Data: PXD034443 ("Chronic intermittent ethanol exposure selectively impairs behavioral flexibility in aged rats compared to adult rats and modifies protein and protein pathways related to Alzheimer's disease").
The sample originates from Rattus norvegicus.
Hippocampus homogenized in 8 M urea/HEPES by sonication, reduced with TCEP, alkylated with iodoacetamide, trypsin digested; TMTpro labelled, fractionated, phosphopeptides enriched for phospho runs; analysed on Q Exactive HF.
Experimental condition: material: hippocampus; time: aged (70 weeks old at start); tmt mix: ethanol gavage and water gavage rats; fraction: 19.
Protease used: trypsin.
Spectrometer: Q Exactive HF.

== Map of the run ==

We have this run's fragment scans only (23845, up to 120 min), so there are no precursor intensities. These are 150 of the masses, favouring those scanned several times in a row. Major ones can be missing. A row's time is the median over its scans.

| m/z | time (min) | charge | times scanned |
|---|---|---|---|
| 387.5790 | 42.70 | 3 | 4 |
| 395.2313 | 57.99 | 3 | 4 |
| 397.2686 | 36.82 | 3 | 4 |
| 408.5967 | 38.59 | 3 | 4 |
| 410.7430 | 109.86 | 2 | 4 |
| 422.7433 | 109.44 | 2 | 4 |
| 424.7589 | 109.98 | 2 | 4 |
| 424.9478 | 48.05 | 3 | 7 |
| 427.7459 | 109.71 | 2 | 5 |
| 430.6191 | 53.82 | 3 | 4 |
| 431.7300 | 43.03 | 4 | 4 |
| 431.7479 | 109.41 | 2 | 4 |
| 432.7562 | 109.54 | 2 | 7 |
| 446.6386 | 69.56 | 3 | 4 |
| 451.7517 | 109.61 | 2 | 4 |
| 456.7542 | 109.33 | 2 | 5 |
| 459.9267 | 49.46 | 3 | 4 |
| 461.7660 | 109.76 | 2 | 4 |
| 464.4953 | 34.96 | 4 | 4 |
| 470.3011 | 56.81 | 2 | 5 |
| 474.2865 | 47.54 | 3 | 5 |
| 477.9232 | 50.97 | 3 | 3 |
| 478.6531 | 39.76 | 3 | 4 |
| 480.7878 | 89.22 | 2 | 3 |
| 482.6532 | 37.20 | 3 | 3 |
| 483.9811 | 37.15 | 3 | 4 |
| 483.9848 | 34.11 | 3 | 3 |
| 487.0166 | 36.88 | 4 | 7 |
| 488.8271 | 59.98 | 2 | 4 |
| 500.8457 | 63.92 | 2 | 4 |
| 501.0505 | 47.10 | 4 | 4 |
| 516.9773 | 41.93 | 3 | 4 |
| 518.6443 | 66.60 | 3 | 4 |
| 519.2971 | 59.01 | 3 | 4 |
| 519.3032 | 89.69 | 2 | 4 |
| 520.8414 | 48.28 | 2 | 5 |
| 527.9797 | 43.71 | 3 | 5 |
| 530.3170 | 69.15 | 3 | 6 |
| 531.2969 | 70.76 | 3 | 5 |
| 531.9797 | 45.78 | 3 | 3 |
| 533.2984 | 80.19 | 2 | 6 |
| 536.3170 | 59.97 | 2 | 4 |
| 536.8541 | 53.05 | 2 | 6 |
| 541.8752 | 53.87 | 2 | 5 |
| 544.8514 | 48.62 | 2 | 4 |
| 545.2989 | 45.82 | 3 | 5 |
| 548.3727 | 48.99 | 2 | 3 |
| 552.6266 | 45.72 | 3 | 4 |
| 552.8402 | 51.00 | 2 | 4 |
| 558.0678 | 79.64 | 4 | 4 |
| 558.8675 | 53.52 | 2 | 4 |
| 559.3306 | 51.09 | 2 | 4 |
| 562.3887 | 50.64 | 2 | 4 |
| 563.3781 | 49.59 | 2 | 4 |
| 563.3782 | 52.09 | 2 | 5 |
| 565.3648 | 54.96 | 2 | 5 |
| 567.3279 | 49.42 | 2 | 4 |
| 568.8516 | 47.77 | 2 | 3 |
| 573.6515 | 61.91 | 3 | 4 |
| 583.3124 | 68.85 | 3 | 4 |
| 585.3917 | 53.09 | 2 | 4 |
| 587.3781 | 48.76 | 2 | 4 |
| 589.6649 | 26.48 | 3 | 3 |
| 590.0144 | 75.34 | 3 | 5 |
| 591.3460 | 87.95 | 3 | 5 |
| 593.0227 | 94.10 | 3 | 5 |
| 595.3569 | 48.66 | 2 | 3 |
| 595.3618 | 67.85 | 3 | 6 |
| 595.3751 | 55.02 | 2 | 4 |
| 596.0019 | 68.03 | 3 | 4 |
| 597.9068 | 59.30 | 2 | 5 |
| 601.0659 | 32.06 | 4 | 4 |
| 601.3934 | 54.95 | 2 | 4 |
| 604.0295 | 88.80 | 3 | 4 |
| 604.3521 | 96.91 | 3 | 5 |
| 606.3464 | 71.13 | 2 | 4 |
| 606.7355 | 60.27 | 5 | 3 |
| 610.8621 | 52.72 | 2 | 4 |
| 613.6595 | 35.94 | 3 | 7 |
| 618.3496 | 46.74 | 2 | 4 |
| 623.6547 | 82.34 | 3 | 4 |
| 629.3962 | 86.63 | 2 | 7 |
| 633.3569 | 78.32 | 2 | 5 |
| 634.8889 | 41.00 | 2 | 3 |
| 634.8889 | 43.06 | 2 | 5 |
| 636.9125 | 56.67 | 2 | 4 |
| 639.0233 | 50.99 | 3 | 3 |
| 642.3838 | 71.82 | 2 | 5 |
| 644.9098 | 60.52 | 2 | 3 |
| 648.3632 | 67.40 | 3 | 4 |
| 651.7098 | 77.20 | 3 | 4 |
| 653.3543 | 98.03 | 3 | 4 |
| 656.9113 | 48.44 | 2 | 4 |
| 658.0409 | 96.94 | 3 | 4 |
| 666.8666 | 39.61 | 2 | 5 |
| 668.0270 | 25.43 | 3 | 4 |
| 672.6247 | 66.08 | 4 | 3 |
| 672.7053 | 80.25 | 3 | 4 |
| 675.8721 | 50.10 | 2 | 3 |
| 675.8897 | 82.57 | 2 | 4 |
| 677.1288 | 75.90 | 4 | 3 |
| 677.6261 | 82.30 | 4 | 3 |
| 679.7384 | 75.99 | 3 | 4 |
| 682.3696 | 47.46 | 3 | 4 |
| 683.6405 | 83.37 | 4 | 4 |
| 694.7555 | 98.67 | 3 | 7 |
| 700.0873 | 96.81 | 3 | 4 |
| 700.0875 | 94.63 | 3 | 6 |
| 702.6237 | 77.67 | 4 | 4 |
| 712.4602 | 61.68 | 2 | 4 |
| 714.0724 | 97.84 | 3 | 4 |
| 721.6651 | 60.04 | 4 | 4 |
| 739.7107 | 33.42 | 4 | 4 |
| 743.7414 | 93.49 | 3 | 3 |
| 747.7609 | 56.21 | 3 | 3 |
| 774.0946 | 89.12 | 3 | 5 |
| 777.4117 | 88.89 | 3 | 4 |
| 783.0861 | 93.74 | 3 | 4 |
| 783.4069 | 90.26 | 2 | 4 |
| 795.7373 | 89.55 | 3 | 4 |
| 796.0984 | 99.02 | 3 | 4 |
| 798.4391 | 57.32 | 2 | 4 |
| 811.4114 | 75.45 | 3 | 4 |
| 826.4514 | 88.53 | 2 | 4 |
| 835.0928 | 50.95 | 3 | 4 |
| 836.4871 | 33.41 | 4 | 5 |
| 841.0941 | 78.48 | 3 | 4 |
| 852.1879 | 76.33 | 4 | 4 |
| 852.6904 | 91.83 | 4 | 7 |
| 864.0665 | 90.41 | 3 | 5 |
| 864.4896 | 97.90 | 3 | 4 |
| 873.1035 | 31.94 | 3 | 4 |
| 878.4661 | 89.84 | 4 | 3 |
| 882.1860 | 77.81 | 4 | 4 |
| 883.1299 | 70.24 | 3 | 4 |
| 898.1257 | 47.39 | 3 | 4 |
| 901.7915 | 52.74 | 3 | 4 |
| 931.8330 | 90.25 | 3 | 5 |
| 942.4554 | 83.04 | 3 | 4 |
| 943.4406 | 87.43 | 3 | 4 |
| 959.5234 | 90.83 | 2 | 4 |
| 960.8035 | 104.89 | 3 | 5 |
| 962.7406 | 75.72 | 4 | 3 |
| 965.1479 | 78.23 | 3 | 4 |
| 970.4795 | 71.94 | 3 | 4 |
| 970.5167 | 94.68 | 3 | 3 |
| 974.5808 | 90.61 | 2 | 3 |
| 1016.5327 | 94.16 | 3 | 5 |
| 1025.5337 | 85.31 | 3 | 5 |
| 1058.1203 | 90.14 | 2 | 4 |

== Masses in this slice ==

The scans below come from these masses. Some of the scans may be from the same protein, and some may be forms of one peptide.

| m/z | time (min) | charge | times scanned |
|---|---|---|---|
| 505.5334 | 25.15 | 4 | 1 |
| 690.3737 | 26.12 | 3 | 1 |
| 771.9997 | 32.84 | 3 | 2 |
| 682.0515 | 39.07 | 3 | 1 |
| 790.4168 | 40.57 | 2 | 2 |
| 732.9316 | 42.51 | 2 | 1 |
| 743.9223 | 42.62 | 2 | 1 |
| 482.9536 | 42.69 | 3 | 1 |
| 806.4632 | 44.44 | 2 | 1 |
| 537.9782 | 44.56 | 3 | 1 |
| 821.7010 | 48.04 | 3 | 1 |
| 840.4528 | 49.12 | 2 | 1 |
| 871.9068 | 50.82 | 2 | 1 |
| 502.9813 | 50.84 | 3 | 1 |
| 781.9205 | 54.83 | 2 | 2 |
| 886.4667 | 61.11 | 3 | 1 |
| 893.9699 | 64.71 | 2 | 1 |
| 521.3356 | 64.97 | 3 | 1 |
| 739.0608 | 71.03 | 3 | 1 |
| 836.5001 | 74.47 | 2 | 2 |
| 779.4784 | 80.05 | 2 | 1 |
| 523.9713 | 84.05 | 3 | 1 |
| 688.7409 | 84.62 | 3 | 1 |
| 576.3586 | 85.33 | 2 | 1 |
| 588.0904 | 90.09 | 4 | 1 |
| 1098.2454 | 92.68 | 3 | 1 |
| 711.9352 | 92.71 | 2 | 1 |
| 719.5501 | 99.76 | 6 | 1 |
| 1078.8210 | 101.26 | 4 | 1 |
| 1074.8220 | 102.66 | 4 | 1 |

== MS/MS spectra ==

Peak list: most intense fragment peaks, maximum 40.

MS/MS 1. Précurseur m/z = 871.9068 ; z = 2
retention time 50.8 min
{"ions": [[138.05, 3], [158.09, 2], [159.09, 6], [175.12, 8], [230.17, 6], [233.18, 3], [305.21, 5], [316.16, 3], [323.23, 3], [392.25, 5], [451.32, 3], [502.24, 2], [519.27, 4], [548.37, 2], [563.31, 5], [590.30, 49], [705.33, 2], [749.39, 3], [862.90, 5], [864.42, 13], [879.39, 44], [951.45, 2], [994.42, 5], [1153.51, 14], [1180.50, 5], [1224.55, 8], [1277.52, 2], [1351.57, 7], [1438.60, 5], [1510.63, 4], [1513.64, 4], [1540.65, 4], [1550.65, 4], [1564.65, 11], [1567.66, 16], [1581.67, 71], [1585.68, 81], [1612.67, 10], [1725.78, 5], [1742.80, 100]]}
Ion assignments: 175.12 [y1]; 519.27 [y4]; 590.30 [y5]; 705.33 [y6]; 879.39 [y8]; 994.42 [y9]; 1180.50 [y10]; 1351.57 [y12]; 392.25 [b1]; 563.31 [b3]; 749.39 [b4]; 864.42 [b5]; 951.45 [b6]; 1153.51 [b8]; 1224.55 [b9]; 158.09 [y1-NH3]; 316.16 [y3-NH3]; 502.24 [y4-NH3]; 1277.52 [y11-NH3]; 862.90 [prec-H2O 2+]; 1742.80 [prec]; 159.09 [imm. W]; 305.21 [tag ion]
Call: (+304.21)-SGNWDSSDAWGTR (firm, 99%)
Protein: Sorting nexin 9 (Snx9, A0A8I6A3C7)

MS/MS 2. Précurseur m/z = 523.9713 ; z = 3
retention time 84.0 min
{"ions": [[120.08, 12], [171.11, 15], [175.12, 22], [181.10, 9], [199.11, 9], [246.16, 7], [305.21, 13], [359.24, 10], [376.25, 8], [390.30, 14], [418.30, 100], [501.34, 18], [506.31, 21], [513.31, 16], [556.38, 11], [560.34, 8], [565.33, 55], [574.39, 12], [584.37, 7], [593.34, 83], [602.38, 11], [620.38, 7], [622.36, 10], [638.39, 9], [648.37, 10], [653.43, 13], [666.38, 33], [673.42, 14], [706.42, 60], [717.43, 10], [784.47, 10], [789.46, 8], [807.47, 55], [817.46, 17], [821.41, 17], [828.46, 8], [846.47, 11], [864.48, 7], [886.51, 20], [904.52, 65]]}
Ion assignments: 175.12 [y1]; 246.16 [y2]; 359.24 [y3]; 506.31 [y4]; 593.34 [y5]; 706.42 [y6]; 807.47 [y7]; 904.52 [y8]; 418.30 [b1]; 565.33 [b2]; 666.38 [b3]; 864.48 [b5]; 789.46 [y7-H2O]; 886.51 [y8-H2O]; 501.34 [b2-CH4SO]; 602.38 [b3-CH4SO]; 648.37 [b3-H2O]; 846.47 [b5-H2O]; 390.30 [a1]; 638.39 [a3]; 171.11 [TP-CO internal]; 181.10 [TP-H2O internal]; 199.11 [TP internal]; 120.08 [imm. F]; 305.21 [tag ion]
Call: (+304.21)-LM(+15.99)TPTLSFLAR (firm, 99%)
Protein: MAP7 domain-containing protein 1 (Map7d1, A0A8I5ZM56)

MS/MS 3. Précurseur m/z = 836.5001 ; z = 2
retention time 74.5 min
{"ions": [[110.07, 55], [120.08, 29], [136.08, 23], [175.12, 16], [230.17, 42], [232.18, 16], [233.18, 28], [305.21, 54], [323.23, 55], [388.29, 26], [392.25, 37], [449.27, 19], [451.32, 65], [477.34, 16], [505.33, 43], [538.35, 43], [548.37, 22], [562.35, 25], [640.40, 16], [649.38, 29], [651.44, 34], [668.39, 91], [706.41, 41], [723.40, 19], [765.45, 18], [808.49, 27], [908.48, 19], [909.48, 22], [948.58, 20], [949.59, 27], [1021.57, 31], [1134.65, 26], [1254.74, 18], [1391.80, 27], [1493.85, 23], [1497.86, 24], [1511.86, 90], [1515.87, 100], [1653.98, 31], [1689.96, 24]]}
Ion assignments: 451.32 [y1]; 538.35 [y2]; 651.44 [y3]; 449.27 [b2]; 562.35 [b3]; 649.38 [b4]; 706.41 [b5]; 908.48 [b6]; 1021.57 [b7]; 1134.65 [b8]; 948.58 [y5-H2O]; 305.21 [tag ion]; 909.48 [b6 isotope]
Call: (+304.21)-GSLSGW(+15.99)ILSK(+304.21) (good, 90%)
Protein: Calnexin (Canx, P35565)

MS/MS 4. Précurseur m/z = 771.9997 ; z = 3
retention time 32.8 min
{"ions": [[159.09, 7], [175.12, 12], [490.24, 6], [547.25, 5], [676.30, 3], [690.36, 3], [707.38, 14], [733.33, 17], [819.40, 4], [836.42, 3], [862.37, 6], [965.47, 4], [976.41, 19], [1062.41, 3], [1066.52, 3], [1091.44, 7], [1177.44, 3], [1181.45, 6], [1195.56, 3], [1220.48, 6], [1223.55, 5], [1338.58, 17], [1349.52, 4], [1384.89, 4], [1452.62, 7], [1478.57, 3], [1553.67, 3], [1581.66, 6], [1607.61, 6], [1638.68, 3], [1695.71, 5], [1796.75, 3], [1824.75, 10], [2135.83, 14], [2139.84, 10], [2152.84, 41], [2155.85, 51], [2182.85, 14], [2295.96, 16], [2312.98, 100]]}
Ion assignments: 175.12 [y1]; 490.24 [y3]; 676.30 [y5]; 733.33 [y6]; 862.37 [y7]; 976.41 [y8]; 1091.44 [y9]; 1220.48 [y10]; 1349.52 [y11]; 1478.57 [y12]; 1607.61 [y13]; 707.38 [b3]; 836.42 [b4]; 965.47 [b5]; 1223.55 [b7]; 1338.58 [b8]; 1452.62 [b9]; 1581.66 [b10]; 1638.68 [b11]; 1695.71 [b12]; 1824.75 [b13]; 690.36 [b3-NH3]; 819.40 [b4-NH3]; 1195.56 [a7]; 1553.67 [a10]; 1796.75 [a13]; 159.09 [imm. W]
Call: (+304.21)-RMDEEEEDNEGGEWER (firm, 99%)
Protein: Eukaryotic translation initiation factor 3 subunit C (Eif3c, B5DFC8)

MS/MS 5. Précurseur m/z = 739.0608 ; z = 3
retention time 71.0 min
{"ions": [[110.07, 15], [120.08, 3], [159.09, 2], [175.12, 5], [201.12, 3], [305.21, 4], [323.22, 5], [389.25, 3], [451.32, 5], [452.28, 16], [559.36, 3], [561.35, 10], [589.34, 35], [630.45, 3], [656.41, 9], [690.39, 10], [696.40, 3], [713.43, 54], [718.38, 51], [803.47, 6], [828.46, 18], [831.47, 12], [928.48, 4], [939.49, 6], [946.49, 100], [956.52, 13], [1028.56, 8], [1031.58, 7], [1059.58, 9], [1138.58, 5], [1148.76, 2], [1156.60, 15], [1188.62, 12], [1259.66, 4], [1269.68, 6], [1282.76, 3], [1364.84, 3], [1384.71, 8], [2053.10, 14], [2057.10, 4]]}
Ion assignments: 175.12 [y1]; 389.25 [y3]; 559.36 [y5]; 656.41 [y6]; 713.43 [y7]; 828.46 [y8]; 956.52 [y9]; 1156.60 [y11]; 1269.68 [y12]; 1384.71 [y13]; 452.28 [b1]; 589.34 [b2]; 718.38 [b3]; 831.47 [b4]; 946.49 [b5]; 1059.58 [b6]; 1188.62 [b7]; 1259.66 [b8]; 696.40 [y7-NH3]; 939.49 [y9-NH3]; 1138.58 [y11-H2O]; 928.48 [b5-H2O]; 561.35 [a2]; 690.39 [a3]; 803.47 [a4]; 1031.58 [a6]; 110.07 [imm. H]; 120.08 [imm. F]; 305.21 [tag ion]
Call: (+304.21)-FHEIDIEAQDGPGLLTR (firm, 99%)
Protein: Protocadherin gamma a2 (Pcdhga2, A0A9K3Y704)

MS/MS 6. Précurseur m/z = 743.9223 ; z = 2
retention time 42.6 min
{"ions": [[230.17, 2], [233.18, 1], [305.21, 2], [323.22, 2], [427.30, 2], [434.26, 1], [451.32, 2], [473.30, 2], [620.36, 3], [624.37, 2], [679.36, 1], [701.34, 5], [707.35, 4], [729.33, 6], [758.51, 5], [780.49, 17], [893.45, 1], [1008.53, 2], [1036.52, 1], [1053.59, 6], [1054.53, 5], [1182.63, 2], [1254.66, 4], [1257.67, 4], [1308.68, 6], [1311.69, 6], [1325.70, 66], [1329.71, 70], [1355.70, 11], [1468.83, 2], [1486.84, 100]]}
Ion assignments: 451.32 [y1]; 758.51 [y4]; 1053.59 [y7]; 434.26 [b1]; 729.33 [b4]; 1036.52 [b7]; 701.34 [a4]; 1008.53 [a7]; 1486.84 [prec]; 305.21 [tag ion]
Call: (+304.21)-EGSEPPLK(+304.21) with a sodium ion in place of a proton (+21.982 Da) (unlocalised) (tentative, 40%); else other (tentative, 60%)
Protein: Cell adhesion molecule 3 (Cadm3, Q1WIM3), if the peptide is right

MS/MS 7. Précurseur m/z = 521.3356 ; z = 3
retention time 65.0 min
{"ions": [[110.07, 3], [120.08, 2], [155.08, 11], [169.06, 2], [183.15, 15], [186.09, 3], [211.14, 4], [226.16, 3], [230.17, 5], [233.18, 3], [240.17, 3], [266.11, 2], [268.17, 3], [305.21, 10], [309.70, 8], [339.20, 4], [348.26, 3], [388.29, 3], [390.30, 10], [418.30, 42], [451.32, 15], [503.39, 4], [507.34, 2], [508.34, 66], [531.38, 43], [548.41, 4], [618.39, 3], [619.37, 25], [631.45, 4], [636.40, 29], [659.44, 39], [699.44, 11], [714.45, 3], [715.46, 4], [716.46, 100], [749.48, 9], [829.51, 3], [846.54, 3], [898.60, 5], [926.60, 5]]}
Ion assignments: 451.32 [y1]; 226.16 [y1 2+]; 508.34 [y2]; 636.40 [y3]; 749.48 [y4]; 846.54 [y5]; 418.30 [b1]; 531.38 [b2]; 659.44 [b3]; 716.46 [b4]; 926.60 [b6]; 618.39 [y3-H2O]; 619.37 [y3-NH3]; 829.51 [y5-NH3]; 699.44 [b4-NH3]; 390.30 [a1]; 503.39 [a2]; 631.45 [a3]; 898.60 [a6]; 155.08 [GP internal]; 183.15 [PL-CO internal]; 186.09 [QG internal]; 211.14 [PL internal]; 268.17 [GPL internal]; 339.20 [PLQ internal]; 305.21 [tag ion]
Call: (+304.21)-LIQGPLQGK(+304.21) (firm, 99%)
Protein: HECT and RLD domain containing E3 ubiquitin protein ligase family member 1 (Herc1, A0A0G2JTT6)

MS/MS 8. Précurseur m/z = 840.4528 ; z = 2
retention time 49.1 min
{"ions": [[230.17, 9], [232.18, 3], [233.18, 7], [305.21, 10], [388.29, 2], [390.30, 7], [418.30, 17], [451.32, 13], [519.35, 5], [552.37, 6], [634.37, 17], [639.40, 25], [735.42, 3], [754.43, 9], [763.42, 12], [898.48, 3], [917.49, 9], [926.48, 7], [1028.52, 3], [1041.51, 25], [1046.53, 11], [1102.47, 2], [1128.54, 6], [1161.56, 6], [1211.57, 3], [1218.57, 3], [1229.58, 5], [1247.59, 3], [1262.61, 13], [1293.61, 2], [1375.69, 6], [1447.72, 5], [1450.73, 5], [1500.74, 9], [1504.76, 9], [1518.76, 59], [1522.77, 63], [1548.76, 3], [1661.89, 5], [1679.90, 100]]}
Ion assignments: 451.32 [y1]; 552.37 [y2]; 639.40 [y3]; 754.43 [y4]; 917.49 [y5]; 1046.53 [y6]; 1161.56 [y7]; 1262.61 [y8]; 418.30 [b1]; 519.35 [b2]; 634.37 [b3]; 763.42 [b4]; 926.48 [b5]; 1041.51 [b6]; 1128.54 [b7]; 1229.58 [b8]; 1028.52 [y6-H2O]; 1211.57 [b8-H2O]; 390.30 [a1]; 735.42 [a4]; 898.48 [a5]; 1679.90 [prec]; 305.21 [tag ion]
Call: (+304.21)-LTDEYDSTK(+304.21) (firm, 99%)
Protein: Secretogranin-3 (Scg3, P47868)

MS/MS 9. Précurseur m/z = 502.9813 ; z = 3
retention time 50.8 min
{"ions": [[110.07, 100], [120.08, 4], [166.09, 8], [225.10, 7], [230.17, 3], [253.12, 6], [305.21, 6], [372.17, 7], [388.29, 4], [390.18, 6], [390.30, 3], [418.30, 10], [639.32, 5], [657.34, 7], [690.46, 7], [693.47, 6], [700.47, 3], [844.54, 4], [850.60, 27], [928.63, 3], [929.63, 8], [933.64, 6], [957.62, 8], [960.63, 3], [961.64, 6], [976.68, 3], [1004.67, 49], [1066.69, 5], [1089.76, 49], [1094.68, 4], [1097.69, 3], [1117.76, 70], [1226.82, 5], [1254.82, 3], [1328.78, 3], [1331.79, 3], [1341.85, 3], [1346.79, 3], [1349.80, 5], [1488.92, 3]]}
Ion assignments: 166.09 [y1]; 253.12 [y2]; 390.18 [y3]; 657.34 [y6]; 418.30 [b1]; 850.60 [b2]; 1004.67 [b4]; 1117.76 [b5]; 1254.82 [b6]; 1341.85 [b7]; 372.17 [y3-H2O]; 639.32 [y6-H2O]; 390.30 [a1]; 976.68 [a4]; 1089.76 [a5]; 1226.82 [a6]; 225.10 [HS internal]; 700.47 [K(+304.21)PGL internal]; 110.07 [imm. H]; 120.08 [imm. F]; 305.21 [tag ion]
Call: (+304.21)-IK(+304.21)PGLHSF (firm, 99%)
Protein: Guanine nucleotide exchange factor C9orf72 homolog (C9orf72, Q66HC3)

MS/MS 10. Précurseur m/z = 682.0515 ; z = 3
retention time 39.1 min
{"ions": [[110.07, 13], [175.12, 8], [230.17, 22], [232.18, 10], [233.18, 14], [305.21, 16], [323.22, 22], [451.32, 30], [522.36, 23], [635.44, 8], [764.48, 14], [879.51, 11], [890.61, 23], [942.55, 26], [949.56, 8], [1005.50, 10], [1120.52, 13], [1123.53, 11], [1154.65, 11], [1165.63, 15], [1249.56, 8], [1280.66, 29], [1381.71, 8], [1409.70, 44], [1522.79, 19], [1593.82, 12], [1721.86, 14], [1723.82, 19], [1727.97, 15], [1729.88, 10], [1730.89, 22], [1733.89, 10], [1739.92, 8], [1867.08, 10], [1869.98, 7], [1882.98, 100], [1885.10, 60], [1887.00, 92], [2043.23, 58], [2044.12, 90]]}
Ion assignments: 451.32 [y1]; 522.36 [y2]; 635.44 [y3]; 764.48 [y4]; 879.51 [y5]; 949.56 [b3]; 1165.63 [b5]; 1280.66 [b6]; 1409.70 [b7]; 1522.79 [b8]; 1593.82 [b9]; 1381.71 [a7]; 305.21 [tag ion]
Call: (+304.21)-K(+304.21)D(-18.01)DTDDEIAK(+304.21) (tentative, 40%); else (+304.21)-K(+304.21)DD(-18.01)TDDEIAK(+304.21) (tentative, 40%); else (+304.21)-K(+304.21)DDT(-18.01)DDEIAK(+304.21) (speculative, 10%); else other (speculative, 10%)
Protein: Calnexin (Canx, P35565)

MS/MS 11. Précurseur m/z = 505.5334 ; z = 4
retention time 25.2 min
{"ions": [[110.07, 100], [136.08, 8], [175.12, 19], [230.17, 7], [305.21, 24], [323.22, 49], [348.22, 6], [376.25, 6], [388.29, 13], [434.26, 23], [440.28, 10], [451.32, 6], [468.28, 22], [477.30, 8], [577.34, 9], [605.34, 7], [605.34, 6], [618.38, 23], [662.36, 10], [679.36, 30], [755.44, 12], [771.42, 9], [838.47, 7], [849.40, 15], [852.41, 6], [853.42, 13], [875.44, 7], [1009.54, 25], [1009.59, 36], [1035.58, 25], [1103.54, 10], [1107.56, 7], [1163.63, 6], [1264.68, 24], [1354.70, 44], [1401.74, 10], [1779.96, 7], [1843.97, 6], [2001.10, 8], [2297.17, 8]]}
Ion assignments: 175.12 [y1]; 1035.58 [y6]; 1163.63 [y7]; 1264.68 [y8]; 1401.74 [y9]; 376.25 [b1]; 618.38 [b3]; 755.44 [b4]; 838.47 [b5-H2O]; 477.30 [a2]; 110.07 [imm. H]; 305.21 [tag ion]
Call: (+304.21)-AEIHTQPSDK(+304.21)ER (firm, 99%)
Protein: Integrin subunit alpha 6 (Itga6, G3V667)

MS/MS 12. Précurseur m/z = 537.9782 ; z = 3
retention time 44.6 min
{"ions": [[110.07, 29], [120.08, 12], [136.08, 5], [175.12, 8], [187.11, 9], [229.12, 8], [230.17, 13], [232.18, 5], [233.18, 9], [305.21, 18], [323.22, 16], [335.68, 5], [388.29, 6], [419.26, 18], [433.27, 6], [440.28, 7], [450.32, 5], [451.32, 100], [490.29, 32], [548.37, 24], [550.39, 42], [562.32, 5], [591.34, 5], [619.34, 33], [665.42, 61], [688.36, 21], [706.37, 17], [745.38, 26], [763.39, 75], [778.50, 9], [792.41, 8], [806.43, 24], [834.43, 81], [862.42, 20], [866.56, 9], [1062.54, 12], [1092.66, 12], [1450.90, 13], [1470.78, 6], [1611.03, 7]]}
Ion assignments: 451.32 [y1]; 550.39 [y2]; 665.42 [y3]; 778.50 [y4]; 419.26 [b1]; 490.29 [b2]; 619.34 [b3]; 706.37 [b4]; 763.39 [b5]; 834.43 [b6]; 1062.54 [b8]; 688.36 [b4-H2O]; 745.38 [b5-H2O]; 591.34 [a3]; 806.43 [a6]; 229.12 [ID internal]; 305.21 [tag ion]
Call: (+304.21)-NAESGAIDVK(+304.21) (firm, 99%)
Protein: Guanine nucleotide exchange factor C9orf72 homolog (C9orf72, Q66HC3)

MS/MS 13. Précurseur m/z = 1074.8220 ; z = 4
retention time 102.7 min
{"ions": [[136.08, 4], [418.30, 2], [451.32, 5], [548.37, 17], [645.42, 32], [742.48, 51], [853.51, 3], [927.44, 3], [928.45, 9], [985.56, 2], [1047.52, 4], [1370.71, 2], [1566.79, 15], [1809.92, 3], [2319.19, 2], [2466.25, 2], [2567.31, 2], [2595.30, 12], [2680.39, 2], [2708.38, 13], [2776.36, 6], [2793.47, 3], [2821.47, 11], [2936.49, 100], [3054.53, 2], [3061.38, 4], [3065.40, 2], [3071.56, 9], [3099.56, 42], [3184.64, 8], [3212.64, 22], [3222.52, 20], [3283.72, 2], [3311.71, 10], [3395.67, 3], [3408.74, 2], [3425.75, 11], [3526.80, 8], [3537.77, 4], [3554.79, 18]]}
Ion assignments: 451.32 [y1]; 548.37 [y2]; 645.42 [y3]; 742.48 [y4]; 985.56 [y6]; 1566.79 [b12]; 1809.92 [b14]; 2319.19 [b19]; 2466.25 [b20]; 2595.30 [b21]; 2708.38 [b22]; 2821.47 [b23]; 2936.49 [b24]; 3099.56 [b25]; 3212.64 [b26]; 3311.71 [b27]; 3425.75 [b28]; 3554.79 [b29]; 853.51 [y5-H2O]; 3408.74 [b28-NH3]; 3537.77 [b29-NH3]; 2567.31 [a21]; 2680.39 [a22]; 2793.47 [a23]; 3071.56 [a25]; 3184.64 [a26]; 3283.72 [a27]; 3526.80 [a29]; 136.08 [imm. Y]
Call: (+304.21)-TPGRPLSSYGMDSRPPMAIFELLDYIVNEPPPK(+304.21) (firm, 99%)
Protein: Dual specificity mitogen-activated protein kinase kinase 1 (Map2k1, Q01986)

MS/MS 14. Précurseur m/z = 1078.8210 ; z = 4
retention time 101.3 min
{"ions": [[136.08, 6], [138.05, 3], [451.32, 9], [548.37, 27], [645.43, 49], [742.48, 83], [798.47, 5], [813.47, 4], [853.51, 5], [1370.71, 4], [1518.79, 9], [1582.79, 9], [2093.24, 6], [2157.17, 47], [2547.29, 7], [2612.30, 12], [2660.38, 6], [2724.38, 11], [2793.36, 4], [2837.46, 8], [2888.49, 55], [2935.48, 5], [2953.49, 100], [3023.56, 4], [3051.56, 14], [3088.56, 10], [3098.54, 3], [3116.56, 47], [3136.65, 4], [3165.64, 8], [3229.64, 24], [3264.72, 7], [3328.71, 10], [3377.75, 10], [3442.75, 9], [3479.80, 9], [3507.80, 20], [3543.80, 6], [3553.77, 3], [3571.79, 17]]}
Relative to scan 13, this peptide measures about 16.00 Da heavier. Shared peaks include scan 13's y1, y2, y3 and y4. Moved by the same mass: that scan's b12 to 1582.79, b22 to 2724.38, b23 to 2837.46.
Ion assignments: 451.32 [y1]; 548.37 [y2]; 645.43 [y3]; 742.48 [y4]; 1582.79 [b12]; 2724.38 [b22]; 2837.46 [b23]; 853.51 [y5-H2O]; 1518.79 [b12-CH4SO]; 2547.29 [b21-CH4SO]; 2660.38 [b22-CH4SO]; 2888.49 [b24-CH4SO]; 2935.48 [b24-NH3]; 3051.56 [b25-CH4SO]; 3098.54 [b25-NH3]; 3377.75 [b28-CH4SO]; 3553.77 [b29-NH3]; 136.08 [imm. Y]
Call: (+304.21)-TPGRPLSSYGM(+15.99)DSRPPMAIFELLDYIVNEPPPK(+304.21) (tentative, 55%); else other (tentative, 45%)
Protein: Dual specificity mitogen-activated protein kinase kinase 1 (Map2k1, Q01986), if the peptide is right

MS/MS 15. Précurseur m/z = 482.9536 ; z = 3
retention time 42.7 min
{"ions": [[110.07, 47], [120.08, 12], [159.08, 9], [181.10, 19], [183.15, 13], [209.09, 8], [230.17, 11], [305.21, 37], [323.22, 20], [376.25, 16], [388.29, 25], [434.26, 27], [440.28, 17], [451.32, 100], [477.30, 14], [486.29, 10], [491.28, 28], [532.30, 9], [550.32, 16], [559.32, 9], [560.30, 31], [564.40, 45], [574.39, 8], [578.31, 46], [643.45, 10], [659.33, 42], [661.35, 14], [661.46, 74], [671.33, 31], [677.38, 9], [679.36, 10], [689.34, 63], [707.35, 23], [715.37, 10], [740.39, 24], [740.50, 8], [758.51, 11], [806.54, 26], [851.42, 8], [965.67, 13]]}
Ion assignments: 451.32 [y1]; 564.40 [y2]; 661.46 [y3]; 758.51 [y4]; 434.26 [b1]; 491.28 [b2]; 578.31 [b3]; 689.34 [b4]; 643.45 [y3-H2O]; 740.50 [y4-H2O]; 560.30 [b3-H2O]; 671.33 [b4-H2O]; 550.32 [a3]; 661.35 [a4]; 181.10 [E(-18.01)P-CO internal]; 209.09 [E(-18.01)P internal]; 305.21 [tag ion]
Call: (+304.21)-EGSE(-18.01)PPLK(+304.21) (good, 85%); else other (speculative, 15%)
Protein: Cell adhesion molecule 3 (Cadm3, Q1WIM3)

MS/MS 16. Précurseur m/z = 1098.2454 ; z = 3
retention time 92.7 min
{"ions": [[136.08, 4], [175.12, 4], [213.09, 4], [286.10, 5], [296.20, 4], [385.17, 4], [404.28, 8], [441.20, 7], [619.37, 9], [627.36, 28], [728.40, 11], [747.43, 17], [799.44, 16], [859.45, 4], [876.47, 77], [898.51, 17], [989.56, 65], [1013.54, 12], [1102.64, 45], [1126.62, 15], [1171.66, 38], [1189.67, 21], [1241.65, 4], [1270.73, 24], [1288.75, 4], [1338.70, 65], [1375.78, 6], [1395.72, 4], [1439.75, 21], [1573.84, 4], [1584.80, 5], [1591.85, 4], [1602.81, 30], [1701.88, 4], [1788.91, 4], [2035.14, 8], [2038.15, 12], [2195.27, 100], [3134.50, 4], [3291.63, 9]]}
Ion assignments: 175.12 [y1]; 627.36 [y5]; 728.40 [y6]; 799.44 [y7]; 898.51 [y8]; 1013.54 [y9]; 1126.62 [y10]; 1241.65 [y11]; 1338.70 [y12]; 1439.75 [y13]; 1602.81 [y14]; 1701.88 [y15]; 1788.91 [y16]; 404.28 [b1]; 619.37 [b3]; 747.43 [b4]; 876.47 [b5]; 989.56 [b6]; 1102.64 [b7]; 1189.67 [b8]; 1288.75 [b9]; 1375.78 [b10]; 1591.85 [b12]; 1584.80 [y14-H2O]; 859.45 [b5-NH3]; 1171.66 [b8-H2O]; 1270.73 [b9-H2O]; 1573.84 [b12-H2O]; 213.09 [PD internal]; 441.20 [PDID internal]; 136.08 [imm. Y]
Call: (+304.21)-VSQQELLSVSESVYTPDIDVATPQINR (firm, 99%)
Protein: DCC-interacting protein 13-beta (Appl2, B4F779)

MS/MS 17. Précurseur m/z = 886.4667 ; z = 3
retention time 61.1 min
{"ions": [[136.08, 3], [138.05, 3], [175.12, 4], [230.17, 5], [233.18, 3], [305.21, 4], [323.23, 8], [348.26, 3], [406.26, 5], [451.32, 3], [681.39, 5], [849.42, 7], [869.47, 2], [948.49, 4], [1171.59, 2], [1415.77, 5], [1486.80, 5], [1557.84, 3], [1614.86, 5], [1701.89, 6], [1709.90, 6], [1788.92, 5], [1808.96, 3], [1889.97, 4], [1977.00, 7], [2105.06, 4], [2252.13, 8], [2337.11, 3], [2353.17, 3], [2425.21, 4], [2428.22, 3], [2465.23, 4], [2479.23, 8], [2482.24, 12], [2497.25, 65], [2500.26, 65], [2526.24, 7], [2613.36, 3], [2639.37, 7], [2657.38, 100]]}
Ion assignments: -
Call: unknown

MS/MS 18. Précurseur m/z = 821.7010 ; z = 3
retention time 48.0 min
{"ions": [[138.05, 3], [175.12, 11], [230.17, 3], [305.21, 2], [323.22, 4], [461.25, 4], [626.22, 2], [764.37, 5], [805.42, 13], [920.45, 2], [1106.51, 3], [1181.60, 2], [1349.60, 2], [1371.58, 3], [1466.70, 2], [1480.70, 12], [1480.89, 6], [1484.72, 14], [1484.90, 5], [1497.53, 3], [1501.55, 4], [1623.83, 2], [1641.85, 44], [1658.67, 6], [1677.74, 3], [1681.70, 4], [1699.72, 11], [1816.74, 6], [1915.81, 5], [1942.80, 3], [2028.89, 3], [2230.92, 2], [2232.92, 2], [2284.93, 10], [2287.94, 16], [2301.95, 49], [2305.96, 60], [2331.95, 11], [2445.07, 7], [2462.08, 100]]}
Ion assignments: 175.12 [y1]; 805.42 [y7]; 920.45 [y8]; 1106.51 [y10]; 1349.60 [y12]; 1699.72 [y15]; 1942.80 [y17]; 764.37 [b4]; 1658.67 [b12]; 1816.74 [b14]; 1915.81 [b15]; 2028.89 [b16]; 1681.70 [y15-H2O]; 305.21 [tag ion]
Call: (+304.21)-SEQDQAENEGEDSAVLMER and a sodium ion in place of a proton (+21.982 Da), position not fixed by the fragments (good, 90%)
Protein: Eukaryotic translation initiation factor 3 subunit C (Eif3c, B5DFC8)

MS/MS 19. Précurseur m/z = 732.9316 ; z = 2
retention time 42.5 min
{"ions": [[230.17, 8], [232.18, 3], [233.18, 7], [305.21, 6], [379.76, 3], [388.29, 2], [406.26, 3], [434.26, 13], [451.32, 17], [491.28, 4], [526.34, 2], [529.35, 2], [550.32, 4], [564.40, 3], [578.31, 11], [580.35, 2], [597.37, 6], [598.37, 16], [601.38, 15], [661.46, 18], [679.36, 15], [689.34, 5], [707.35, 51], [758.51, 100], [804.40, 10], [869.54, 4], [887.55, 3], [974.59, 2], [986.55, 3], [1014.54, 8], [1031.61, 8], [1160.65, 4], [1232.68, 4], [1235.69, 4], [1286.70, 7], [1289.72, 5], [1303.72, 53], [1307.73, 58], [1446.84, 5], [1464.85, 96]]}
Compared with scan 15, the neutral mass is about 18.01 Da heavier. The peaks in common include scan 15's b1, b2, b3, y1, y2, y3 and y4. Moved by the same mass: that scan's b4 to 707.35.
Ion assignments: 451.32 [y1]; 564.40 [y2]; 661.46 [y3]; 758.51 [y4]; 379.76 [y4 2+]; 887.55 [y5]; 974.59 [y6]; 1031.61 [y7]; 434.26 [b1]; 491.28 [b2]; 578.31 [b3]; 707.35 [b4]; 804.40 [b5]; 1014.54 [b7]; 869.54 [y5-H2O]; 689.34 [b4-H2O]; 406.26 [a1]; 550.32 [a3]; 679.36 [a4]; 986.55 [a7]; 1464.85 [prec]; 305.21 [tag ion]
Call: (+304.21)-EGSEPPLK(+304.21) (firm, 99%)
Protein: Cell adhesion molecule 3 (Cadm3, Q1WIM3)

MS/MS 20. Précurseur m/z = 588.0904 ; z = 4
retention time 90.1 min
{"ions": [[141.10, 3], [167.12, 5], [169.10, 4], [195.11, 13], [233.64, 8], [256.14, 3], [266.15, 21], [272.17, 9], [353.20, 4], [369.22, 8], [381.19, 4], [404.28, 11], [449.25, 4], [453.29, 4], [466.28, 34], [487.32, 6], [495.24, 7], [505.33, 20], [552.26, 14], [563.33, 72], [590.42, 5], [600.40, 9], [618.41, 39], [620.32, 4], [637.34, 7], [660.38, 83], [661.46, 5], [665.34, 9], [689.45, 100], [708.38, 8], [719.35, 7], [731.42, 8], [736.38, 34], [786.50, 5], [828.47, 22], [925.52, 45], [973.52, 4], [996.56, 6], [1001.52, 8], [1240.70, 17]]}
Ion assignments: 272.17 [y2]; 369.22 [y3]; 466.28 [y4]; 233.64 [y4 2+]; 563.33 [y5]; 660.38 [y6]; 731.42 [y7]; 828.47 [y8]; 925.52 [y9]; 996.56 [y10]; 404.28 [b1]; 505.33 [b2]; 618.41 [b3]; 689.45 [b4]; 786.50 [b5]; 1240.70 [b9]; 449.25 [y4-NH3]; 487.32 [b2-H2O]; 600.40 [b3-H2O]; 590.42 [a3]; 661.46 [a4]; 141.10 [AP-CO internal]; 167.12 [PP-CO internal]; 169.10 [AP internal]; 195.11 [PP internal]; 266.15 [APP internal]; 381.19 [PPW internal]; 495.24 [PPWN internal]; 552.26 [PPWNG internal]; 665.34 [PPWNGL internal]
Call: (+304.21)-VTLAPPWNGLAPPAPPPPPR (firm, 99%)
Protein: Isoform 4 of Ras/Rap GTPase-activating protein SynGAP (Syngap1, Q9QUH6-4) (or a close relative)

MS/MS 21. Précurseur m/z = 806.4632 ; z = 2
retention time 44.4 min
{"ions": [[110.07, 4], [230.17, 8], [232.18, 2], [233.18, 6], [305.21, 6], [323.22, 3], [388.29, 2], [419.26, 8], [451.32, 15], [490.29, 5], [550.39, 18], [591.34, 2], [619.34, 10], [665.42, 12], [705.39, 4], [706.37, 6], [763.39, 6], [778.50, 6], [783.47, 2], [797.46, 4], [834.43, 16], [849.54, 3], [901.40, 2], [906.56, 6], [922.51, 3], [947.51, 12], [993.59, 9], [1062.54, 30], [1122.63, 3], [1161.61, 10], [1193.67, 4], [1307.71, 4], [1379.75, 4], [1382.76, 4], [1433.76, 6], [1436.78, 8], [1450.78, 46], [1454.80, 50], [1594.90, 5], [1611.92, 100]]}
The same neutral mass as scan 12, at another charge and at about the same time. The peaks in common include scan 12's b4, b5, b6, b8, y1, y2, y3 and y4.
Ion assignments: 451.32 [y1]; 550.39 [y2]; 665.42 [y3]; 778.50 [y4]; 849.54 [y5]; 906.56 [y6]; 993.59 [y7]; 1122.63 [y8]; 1193.67 [y9]; 419.26 [b1]; 490.29 [b2]; 619.34 [b3]; 706.37 [b4]; 763.39 [b5]; 834.43 [b6]; 947.51 [b7]; 1062.54 [b8]; 1161.61 [b9]; 591.34 [a3]; 797.46 [prec-H2O 2+]; 1611.92 [prec]; 305.21 [tag ion]
Call: (+304.21)-NAESGAIDVK(+304.21) (firm, 99%)
Protein: Guanine nucleotide exchange factor C9orf72 homolog (C9orf72, Q66HC3)

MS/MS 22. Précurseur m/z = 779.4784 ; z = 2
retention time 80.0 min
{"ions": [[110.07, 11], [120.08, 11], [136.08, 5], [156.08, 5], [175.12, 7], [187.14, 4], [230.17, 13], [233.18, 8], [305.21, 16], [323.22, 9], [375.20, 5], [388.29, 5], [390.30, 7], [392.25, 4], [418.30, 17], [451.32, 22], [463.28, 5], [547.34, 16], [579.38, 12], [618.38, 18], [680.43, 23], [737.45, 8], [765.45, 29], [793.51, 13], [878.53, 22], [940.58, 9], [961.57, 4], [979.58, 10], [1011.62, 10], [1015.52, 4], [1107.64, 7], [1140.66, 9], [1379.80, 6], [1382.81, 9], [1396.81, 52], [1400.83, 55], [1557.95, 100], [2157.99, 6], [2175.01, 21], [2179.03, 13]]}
Ion assignments: 451.32 [y1]; 579.38 [y2]; 680.43 [y3]; 793.51 [y4]; 940.58 [y5]; 1011.62 [y6]; 1140.66 [y7]; 418.30 [b1]; 547.34 [b2]; 618.38 [b3]; 765.45 [b4]; 878.53 [b5]; 979.58 [b6]; 1107.64 [b7]; 961.57 [b6-H2O]; 390.30 [a1]; 737.45 [a4]; 1557.95 [prec]; 120.08 [imm. F]; 305.21 [tag ion]
Call: (+304.21)-LEAFLTQK(+304.21) (firm, 99%)
Protein: Dual specificity mitogen-activated protein kinase kinase 1 (Map2k1, Q01986) (or a close relative)

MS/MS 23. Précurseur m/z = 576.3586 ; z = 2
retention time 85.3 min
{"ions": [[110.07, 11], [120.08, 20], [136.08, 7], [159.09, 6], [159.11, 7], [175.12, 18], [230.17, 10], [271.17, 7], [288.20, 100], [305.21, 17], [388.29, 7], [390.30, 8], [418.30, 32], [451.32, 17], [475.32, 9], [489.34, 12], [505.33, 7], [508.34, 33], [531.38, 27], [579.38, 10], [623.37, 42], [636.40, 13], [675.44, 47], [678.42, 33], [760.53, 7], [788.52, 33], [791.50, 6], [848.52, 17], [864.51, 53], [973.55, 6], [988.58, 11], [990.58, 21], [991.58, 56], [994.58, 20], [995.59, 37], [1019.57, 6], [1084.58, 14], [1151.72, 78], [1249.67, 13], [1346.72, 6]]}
Ion assignments: 175.12 [y1]; 288.20 [y2]; 418.30 [b1]; 489.34 [b2]; 636.40 [b3]; 864.51 [b5]; 271.17 [y2-NH3]; 390.30 [a1]; 1151.72 [prec]; 120.08 [imm. F]; 305.21 [tag ion]
Call: (+304.21)-LAFLDLR (tentative, 45%); else (+304.21)-LAFIDLR (tentative, 45%)
Protein: Exocyst complex component 6 (Exoc6, O54923)

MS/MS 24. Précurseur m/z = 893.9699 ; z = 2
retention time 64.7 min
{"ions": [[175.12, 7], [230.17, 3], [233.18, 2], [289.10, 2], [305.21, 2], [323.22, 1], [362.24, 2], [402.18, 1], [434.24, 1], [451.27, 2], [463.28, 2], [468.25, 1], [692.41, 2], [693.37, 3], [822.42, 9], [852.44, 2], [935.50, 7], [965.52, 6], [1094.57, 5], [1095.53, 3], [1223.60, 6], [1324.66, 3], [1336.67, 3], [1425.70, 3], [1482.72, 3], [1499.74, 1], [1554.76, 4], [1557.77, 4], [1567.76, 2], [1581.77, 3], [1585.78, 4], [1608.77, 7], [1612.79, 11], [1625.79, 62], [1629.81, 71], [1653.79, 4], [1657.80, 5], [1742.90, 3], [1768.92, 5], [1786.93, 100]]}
Ion assignments: 175.12 [y1]; 451.27 [y3]; 692.41 [y5]; 852.44 [y6]; 965.52 [y7]; 1094.57 [y8]; 1324.66 [y10]; 1425.70 [y11]; 362.24 [b1]; 463.28 [b2]; 693.37 [b4]; 822.42 [b5]; 935.50 [b6]; 1095.53 [b7]; 1223.60 [b8]; 1336.67 [b9]; 1499.74 [b10]; 434.24 [y3-NH3]; 1786.93 [prec]; 305.21 [tag ion]
Call: (+304.21)-GTTEEIC(+57.02)QIYLR (firm, 99%)
Protein: Eukaryotic translation initiation factor 3 subunit C (Eif3c, B5DFC8)

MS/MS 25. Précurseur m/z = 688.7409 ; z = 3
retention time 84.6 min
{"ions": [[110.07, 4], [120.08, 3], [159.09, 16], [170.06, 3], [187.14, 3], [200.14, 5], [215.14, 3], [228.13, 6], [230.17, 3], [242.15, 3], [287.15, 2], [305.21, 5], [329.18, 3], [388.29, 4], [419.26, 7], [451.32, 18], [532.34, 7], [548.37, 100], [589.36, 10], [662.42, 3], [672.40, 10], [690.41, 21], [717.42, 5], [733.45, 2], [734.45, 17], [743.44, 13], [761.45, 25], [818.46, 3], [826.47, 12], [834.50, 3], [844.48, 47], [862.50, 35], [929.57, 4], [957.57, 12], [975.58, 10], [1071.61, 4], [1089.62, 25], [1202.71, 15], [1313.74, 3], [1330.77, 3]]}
Ion assignments: 451.32 [y1]; 548.37 [y2]; 734.45 [y3]; 419.26 [b1]; 532.34 [b2]; 589.36 [b3]; 690.41 [b4]; 761.45 [b5]; 862.50 [b6]; 975.58 [b7]; 1089.62 [b8]; 1202.71 [b9]; 1330.77 [b10]; 717.42 [y3-NH3]; 672.40 [b4-H2O]; 743.44 [b5-H2O]; 844.48 [b6-H2O]; 957.57 [b7-H2O]; 1071.61 [b8-H2O]; 1313.74 [b10-NH3]; 662.42 [a4]; 733.45 [a5]; 834.50 [a6]; 187.14 [TL-CO internal]; 200.14 [LN-CO internal]; 215.14 [TL internal]; 228.13 [LN internal]; 242.15 [IQ internal]; 329.18 [TLN internal]; 159.09 [imm. W]; 305.21 [tag ion]
Call: (+304.21)-NLGTATLNIQWPK(+304.21) (firm, 99%)
Protein: Integrin subunit alpha 6 (Itga6, G3V667)

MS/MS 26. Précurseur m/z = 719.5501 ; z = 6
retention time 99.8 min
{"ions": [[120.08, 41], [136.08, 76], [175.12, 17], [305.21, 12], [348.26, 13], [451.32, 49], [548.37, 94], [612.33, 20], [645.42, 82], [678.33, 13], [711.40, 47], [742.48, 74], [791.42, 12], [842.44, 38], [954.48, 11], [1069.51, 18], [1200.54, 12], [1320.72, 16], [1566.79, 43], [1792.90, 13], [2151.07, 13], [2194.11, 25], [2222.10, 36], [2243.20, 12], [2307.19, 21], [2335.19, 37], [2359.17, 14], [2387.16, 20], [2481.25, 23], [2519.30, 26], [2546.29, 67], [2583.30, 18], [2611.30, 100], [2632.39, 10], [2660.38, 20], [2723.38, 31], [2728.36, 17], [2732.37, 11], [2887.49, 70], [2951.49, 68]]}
Relative to scan 13, this peptide measures about 16.00 Da heavier. Recurring here: scan 13's b12, y1, y2, y3 and y4. Moved by the same mass: that scan's b19 to 2335.19, b21 to 2611.30.
Ion assignments: 451.32 [y1]; 548.37 [y2]; 645.42 [y3]; 742.48 [y4]; 1320.72 [b10]; 1566.79 [b12]; 2151.07 [b17]; 2222.10 [b18]; 2335.19 [b19]; 2611.30 [b21]; 1792.90 [b14-NH3]; 2660.38 [b22-CH4SO]; 2194.11 [a18]; 2307.19 [a19]; 2583.30 [a21]; 120.08 [imm. F]; 136.08 [imm. Y]; 305.21 [tag ion]
Call: (+304.21)-TPGRPLSSYGMDSRPPM(+15.99)AIFELLDYIVNEPPPK(+304.21) (fair, 80%); else (+304.21)-TPGRPLSSYGM(+15.99)DSRPPMAIFELLDYIVNEPPPK(+304.21) (speculative, 5%)
Protein: Dual specificity mitogen-activated protein kinase kinase 1 (Map2k1, Q01986)

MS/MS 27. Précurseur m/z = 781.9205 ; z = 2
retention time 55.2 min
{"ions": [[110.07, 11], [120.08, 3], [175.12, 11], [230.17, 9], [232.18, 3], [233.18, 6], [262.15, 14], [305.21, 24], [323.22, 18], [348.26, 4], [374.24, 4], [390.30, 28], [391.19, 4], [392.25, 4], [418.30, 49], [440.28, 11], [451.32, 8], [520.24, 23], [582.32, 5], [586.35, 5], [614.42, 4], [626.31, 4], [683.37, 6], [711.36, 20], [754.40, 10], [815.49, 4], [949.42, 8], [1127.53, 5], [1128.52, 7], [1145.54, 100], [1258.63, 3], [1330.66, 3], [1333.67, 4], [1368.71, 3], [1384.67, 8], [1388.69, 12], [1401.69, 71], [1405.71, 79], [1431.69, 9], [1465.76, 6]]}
Ion assignments: 175.12 [y1]; 262.15 [y2]; 391.19 [y3]; 520.24 [y4]; 949.42 [y8]; 1145.54 [y10]; 418.30 [b1]; 614.42 [b3]; 815.49 [b5]; 1127.53 [y10-H2O]; 1128.52 [y10-NH3]; 390.30 [a1]; 626.31 [PVSNLD internal]; 305.21 [tag ion]
Call: (+304.21)-IPVSNLDEESR (firm, 99%)
Protein: NHS-like 1 (Nhsl1, A0A8I6ASC1)

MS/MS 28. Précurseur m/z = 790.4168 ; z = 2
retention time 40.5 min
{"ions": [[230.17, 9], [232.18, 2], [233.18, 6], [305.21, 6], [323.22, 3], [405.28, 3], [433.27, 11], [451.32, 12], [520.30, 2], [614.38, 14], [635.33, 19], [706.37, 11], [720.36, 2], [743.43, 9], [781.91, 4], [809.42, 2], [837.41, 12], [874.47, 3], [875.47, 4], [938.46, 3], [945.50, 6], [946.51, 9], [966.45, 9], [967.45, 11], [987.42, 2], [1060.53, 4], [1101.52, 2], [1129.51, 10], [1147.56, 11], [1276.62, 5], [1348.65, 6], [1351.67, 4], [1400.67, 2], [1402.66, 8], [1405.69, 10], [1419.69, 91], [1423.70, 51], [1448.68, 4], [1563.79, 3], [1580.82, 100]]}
Ion assignments: 451.32 [y1]; 614.38 [y2]; 743.43 [y3]; 874.47 [y4]; 945.50 [y5]; 1060.53 [y6]; 1147.56 [y7]; 433.27 [b1]; 520.30 [b2]; 635.33 [b3]; 706.37 [b4]; 837.41 [b5]; 966.45 [b6]; 1129.51 [b7]; 405.28 [a1]; 809.42 [a5]; 938.46 [a6]; 1101.52 [a7]; 781.91 [prec-NH3 2+]; 305.21 [tag ion]
Call: (+304.21)-QSN(+0.98)AMEYK(+304.21) (firm, 99%)
Protein: Calnexin (Canx, P35565)

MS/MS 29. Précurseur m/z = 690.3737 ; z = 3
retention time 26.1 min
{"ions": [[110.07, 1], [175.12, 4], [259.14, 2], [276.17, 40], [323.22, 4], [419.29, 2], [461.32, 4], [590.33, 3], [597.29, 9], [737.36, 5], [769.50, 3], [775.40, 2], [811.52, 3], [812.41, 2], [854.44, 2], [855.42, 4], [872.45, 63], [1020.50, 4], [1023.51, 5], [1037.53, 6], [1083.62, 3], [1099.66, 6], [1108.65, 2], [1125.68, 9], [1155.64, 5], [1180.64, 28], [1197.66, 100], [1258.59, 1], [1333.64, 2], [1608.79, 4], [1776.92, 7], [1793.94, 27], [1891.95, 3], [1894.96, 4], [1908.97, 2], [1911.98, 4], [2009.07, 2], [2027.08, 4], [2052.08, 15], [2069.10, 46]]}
Ion assignments: 175.12 [y1]; 276.17 [y2]; 775.40 [y7]; 872.45 [y8]; 1258.59 [y12]; 1608.79 [y15]; 461.32 [b1]; 811.52 [b4]; 1197.66 [b8]; 1793.94 [b14]; 259.14 [y2-NH3]; 854.44 [y8-H2O]; 855.42 [y8-NH3]; 1180.64 [b8-NH3]; 590.33 [b8-H2O 2+]; 1776.92 [b14-NH3]; 2069.10 [prec]; 597.29 [PPSSLD internal]
Call: (+304.21)-RPPRPSSDPPSSLDTR (good, 90%)
Protein: Microtubule-associated serine/threonine-protein kinase 1 (Mast1, Q810W7)

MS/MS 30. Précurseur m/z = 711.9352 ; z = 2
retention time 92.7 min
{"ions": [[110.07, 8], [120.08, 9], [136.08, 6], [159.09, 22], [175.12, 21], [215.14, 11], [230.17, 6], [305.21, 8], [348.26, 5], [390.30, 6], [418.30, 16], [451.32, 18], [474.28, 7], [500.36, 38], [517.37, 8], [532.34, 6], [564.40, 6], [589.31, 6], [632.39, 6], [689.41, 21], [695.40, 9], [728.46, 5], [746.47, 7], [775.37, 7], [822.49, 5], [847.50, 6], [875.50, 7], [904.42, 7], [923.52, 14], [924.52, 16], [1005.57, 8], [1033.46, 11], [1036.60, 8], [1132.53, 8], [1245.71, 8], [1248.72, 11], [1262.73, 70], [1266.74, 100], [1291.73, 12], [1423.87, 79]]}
Ion assignments: 175.12 [y1]; 500.36 [y4]; 728.46 [y6]; 1005.57 [y8]; 418.30 [b1]; 532.34 [b2]; 695.40 [b3]; 923.52 [b5]; 1036.60 [b6]; 390.30 [a1]; 136.08 [imm. Y]; 305.21 [tag ion]; 924.52 [b5 isotope]
Call: (+304.21)-LNYLDILVR (firm, 99%)
Protein: Integrin subunit alpha 6 (Itga6, G3V667)

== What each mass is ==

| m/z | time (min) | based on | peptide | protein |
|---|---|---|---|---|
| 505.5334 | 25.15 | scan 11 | (+304.21)-AEIHTQPSDK(+304.21)ER | Itga6 |
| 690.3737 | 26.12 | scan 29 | (+304.21)-RPPRPSSDPPSSLDTR | Mast1 |
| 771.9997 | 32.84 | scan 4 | (+304.21)-RMDEEEEDNEGGEWER | Eif3c |
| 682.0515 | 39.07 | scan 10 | (+304.21)-K(+304.21)D(-18.01)DTDDEIAK(+304.21) (site uncertain) | Canx |
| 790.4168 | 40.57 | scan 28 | (+304.21)-QSN(+0.98)AMEYK(+304.21) | Canx |
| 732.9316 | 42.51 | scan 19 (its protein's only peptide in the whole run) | (+304.21)-EGSEPPLK(+304.21) | Cadm3 (rests on one peptide) |
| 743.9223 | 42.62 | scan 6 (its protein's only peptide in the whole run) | (+304.21)-EGSEPPLK(+304.21) and a sodium ion in place of a proton (+21.982 Da), position not fixed by the fragments (only a guess) | Cadm3, if the peptide is right (rests on one peptide) |
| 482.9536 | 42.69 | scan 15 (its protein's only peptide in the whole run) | (+304.21)-EGSE(-18.01)PPLK(+304.21) | Cadm3 (rests on one peptide) |
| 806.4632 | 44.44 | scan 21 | (+304.21)-NAESGAIDVK(+304.21) | C9orf72 |
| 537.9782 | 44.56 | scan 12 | (+304.21)-NAESGAIDVK(+304.21) | C9orf72 |
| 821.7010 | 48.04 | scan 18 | (+304.21)-SEQDQAENEGEDSAVLMER plus a sodium ion in place of a proton (+21.982 Da), site not determined | Eif3c |
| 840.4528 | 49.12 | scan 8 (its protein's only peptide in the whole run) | (+304.21)-LTDEYDSTK(+304.21) | Scg3 (rests on one peptide) |
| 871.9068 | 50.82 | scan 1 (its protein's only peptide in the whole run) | (+304.21)-SGNWDSSDAWGTR | Snx9 (rests on one peptide) |
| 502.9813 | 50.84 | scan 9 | (+304.21)-IK(+304.21)PGLHSF | C9orf72 |
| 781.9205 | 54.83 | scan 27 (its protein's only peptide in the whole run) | (+304.21)-IPVSNLDEESR | Nhsl1 (rests on one peptide) |
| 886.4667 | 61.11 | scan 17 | unknown | - |
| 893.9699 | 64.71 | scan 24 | (+304.21)-GTTEEIC(+57.02)QIYLR | Eif3c |
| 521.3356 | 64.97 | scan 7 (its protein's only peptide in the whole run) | (+304.21)-LIQGPLQGK(+304.21) | Herc1 (rests on one peptide) |
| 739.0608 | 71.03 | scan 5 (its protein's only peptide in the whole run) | (+304.21)-FHEIDIEAQDGPGLLTR | Pcdhga2 (rests on one peptide) |
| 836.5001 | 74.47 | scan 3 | (+304.21)-GSLSGW(+15.99)ILSK(+304.21) | Canx |
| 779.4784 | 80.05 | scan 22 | (+304.21)-LEAFLTQK(+304.21) | Map2k1 (or a close relative) |
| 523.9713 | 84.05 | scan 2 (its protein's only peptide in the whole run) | (+304.21)-LM(+15.99)TPTLSFLAR | Map7d1 (rests on one peptide) |
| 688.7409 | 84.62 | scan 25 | (+304.21)-NLGTATLNIQWPK(+304.21) | Itga6 |
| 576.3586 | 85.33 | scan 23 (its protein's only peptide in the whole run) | (+304.21)-LAFLDLR (I or L uncertain) | Exoc6 (rests on one peptide) |
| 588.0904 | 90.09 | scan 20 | (+304.21)-VTLAPPWNGLAPPAPPPPPR | Syngap1 (or a close relative) |
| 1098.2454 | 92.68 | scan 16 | (+304.21)-VSQQELLSVSESVYTPDIDVATPQINR | Appl2 |
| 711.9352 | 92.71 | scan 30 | (+304.21)-LNYLDILVR | Itga6 |
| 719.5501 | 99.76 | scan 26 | (+304.21)-TPGRPLSSYGMDSRPPM(+15.99)AIFELLDYIVNEPPPK(+304.21) (site uncertain) | Map2k1 |
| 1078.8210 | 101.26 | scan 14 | (+304.21)-TPGRPLSSYGM(+15.99)DSRPPMAIFELLDYIVNEPPPK(+304.21) (uncertain) | Map2k1, if the peptide is right |
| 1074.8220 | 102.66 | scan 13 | (+304.21)-TPGRPLSSYGMDSRPPMAIFELLDYIVNEPPPK(+304.21) | Map2k1 |

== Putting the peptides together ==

- Scans 3, 10 and 28: 3 peptides of Calnexin (Canx, P35565). These scans cover residues 79-88, 91-100 and 509-516 of its 591 residues.
- Scans 4, 18 and 24: 3 peptides of Eukaryotic translation initiation factor 3 subunit C (Eif3c, B5DFC8). These scans cover residues 286-301, 492-503 and 530-548 of its 911 residues.
- Scans 9, 12 and 21: 2 peptides of Guanine nucleotide exchange factor C9orf72 homolog (C9orf72, Q66HC3). These scans cover residues 74-83 and 455-462 of its 481 residues.
- Scans 11, 25 and 30: 3 peptides of Integrin subunit alpha 6 (Itga6, G3V667). These scans cover residues 884-896, 1007-1015 and 1096-1107 of its 1112 residues.
- Scans 13, 22 and 26: 2 peptides of Dual specificity mitogen-activated protein kinase kinase 1 (Map2k1, Q01986). These scans cover residues 50-57 and 292-324 of its 393 residues. 1 of the peptides could also come from a close relative. Scan 14 may belong here too.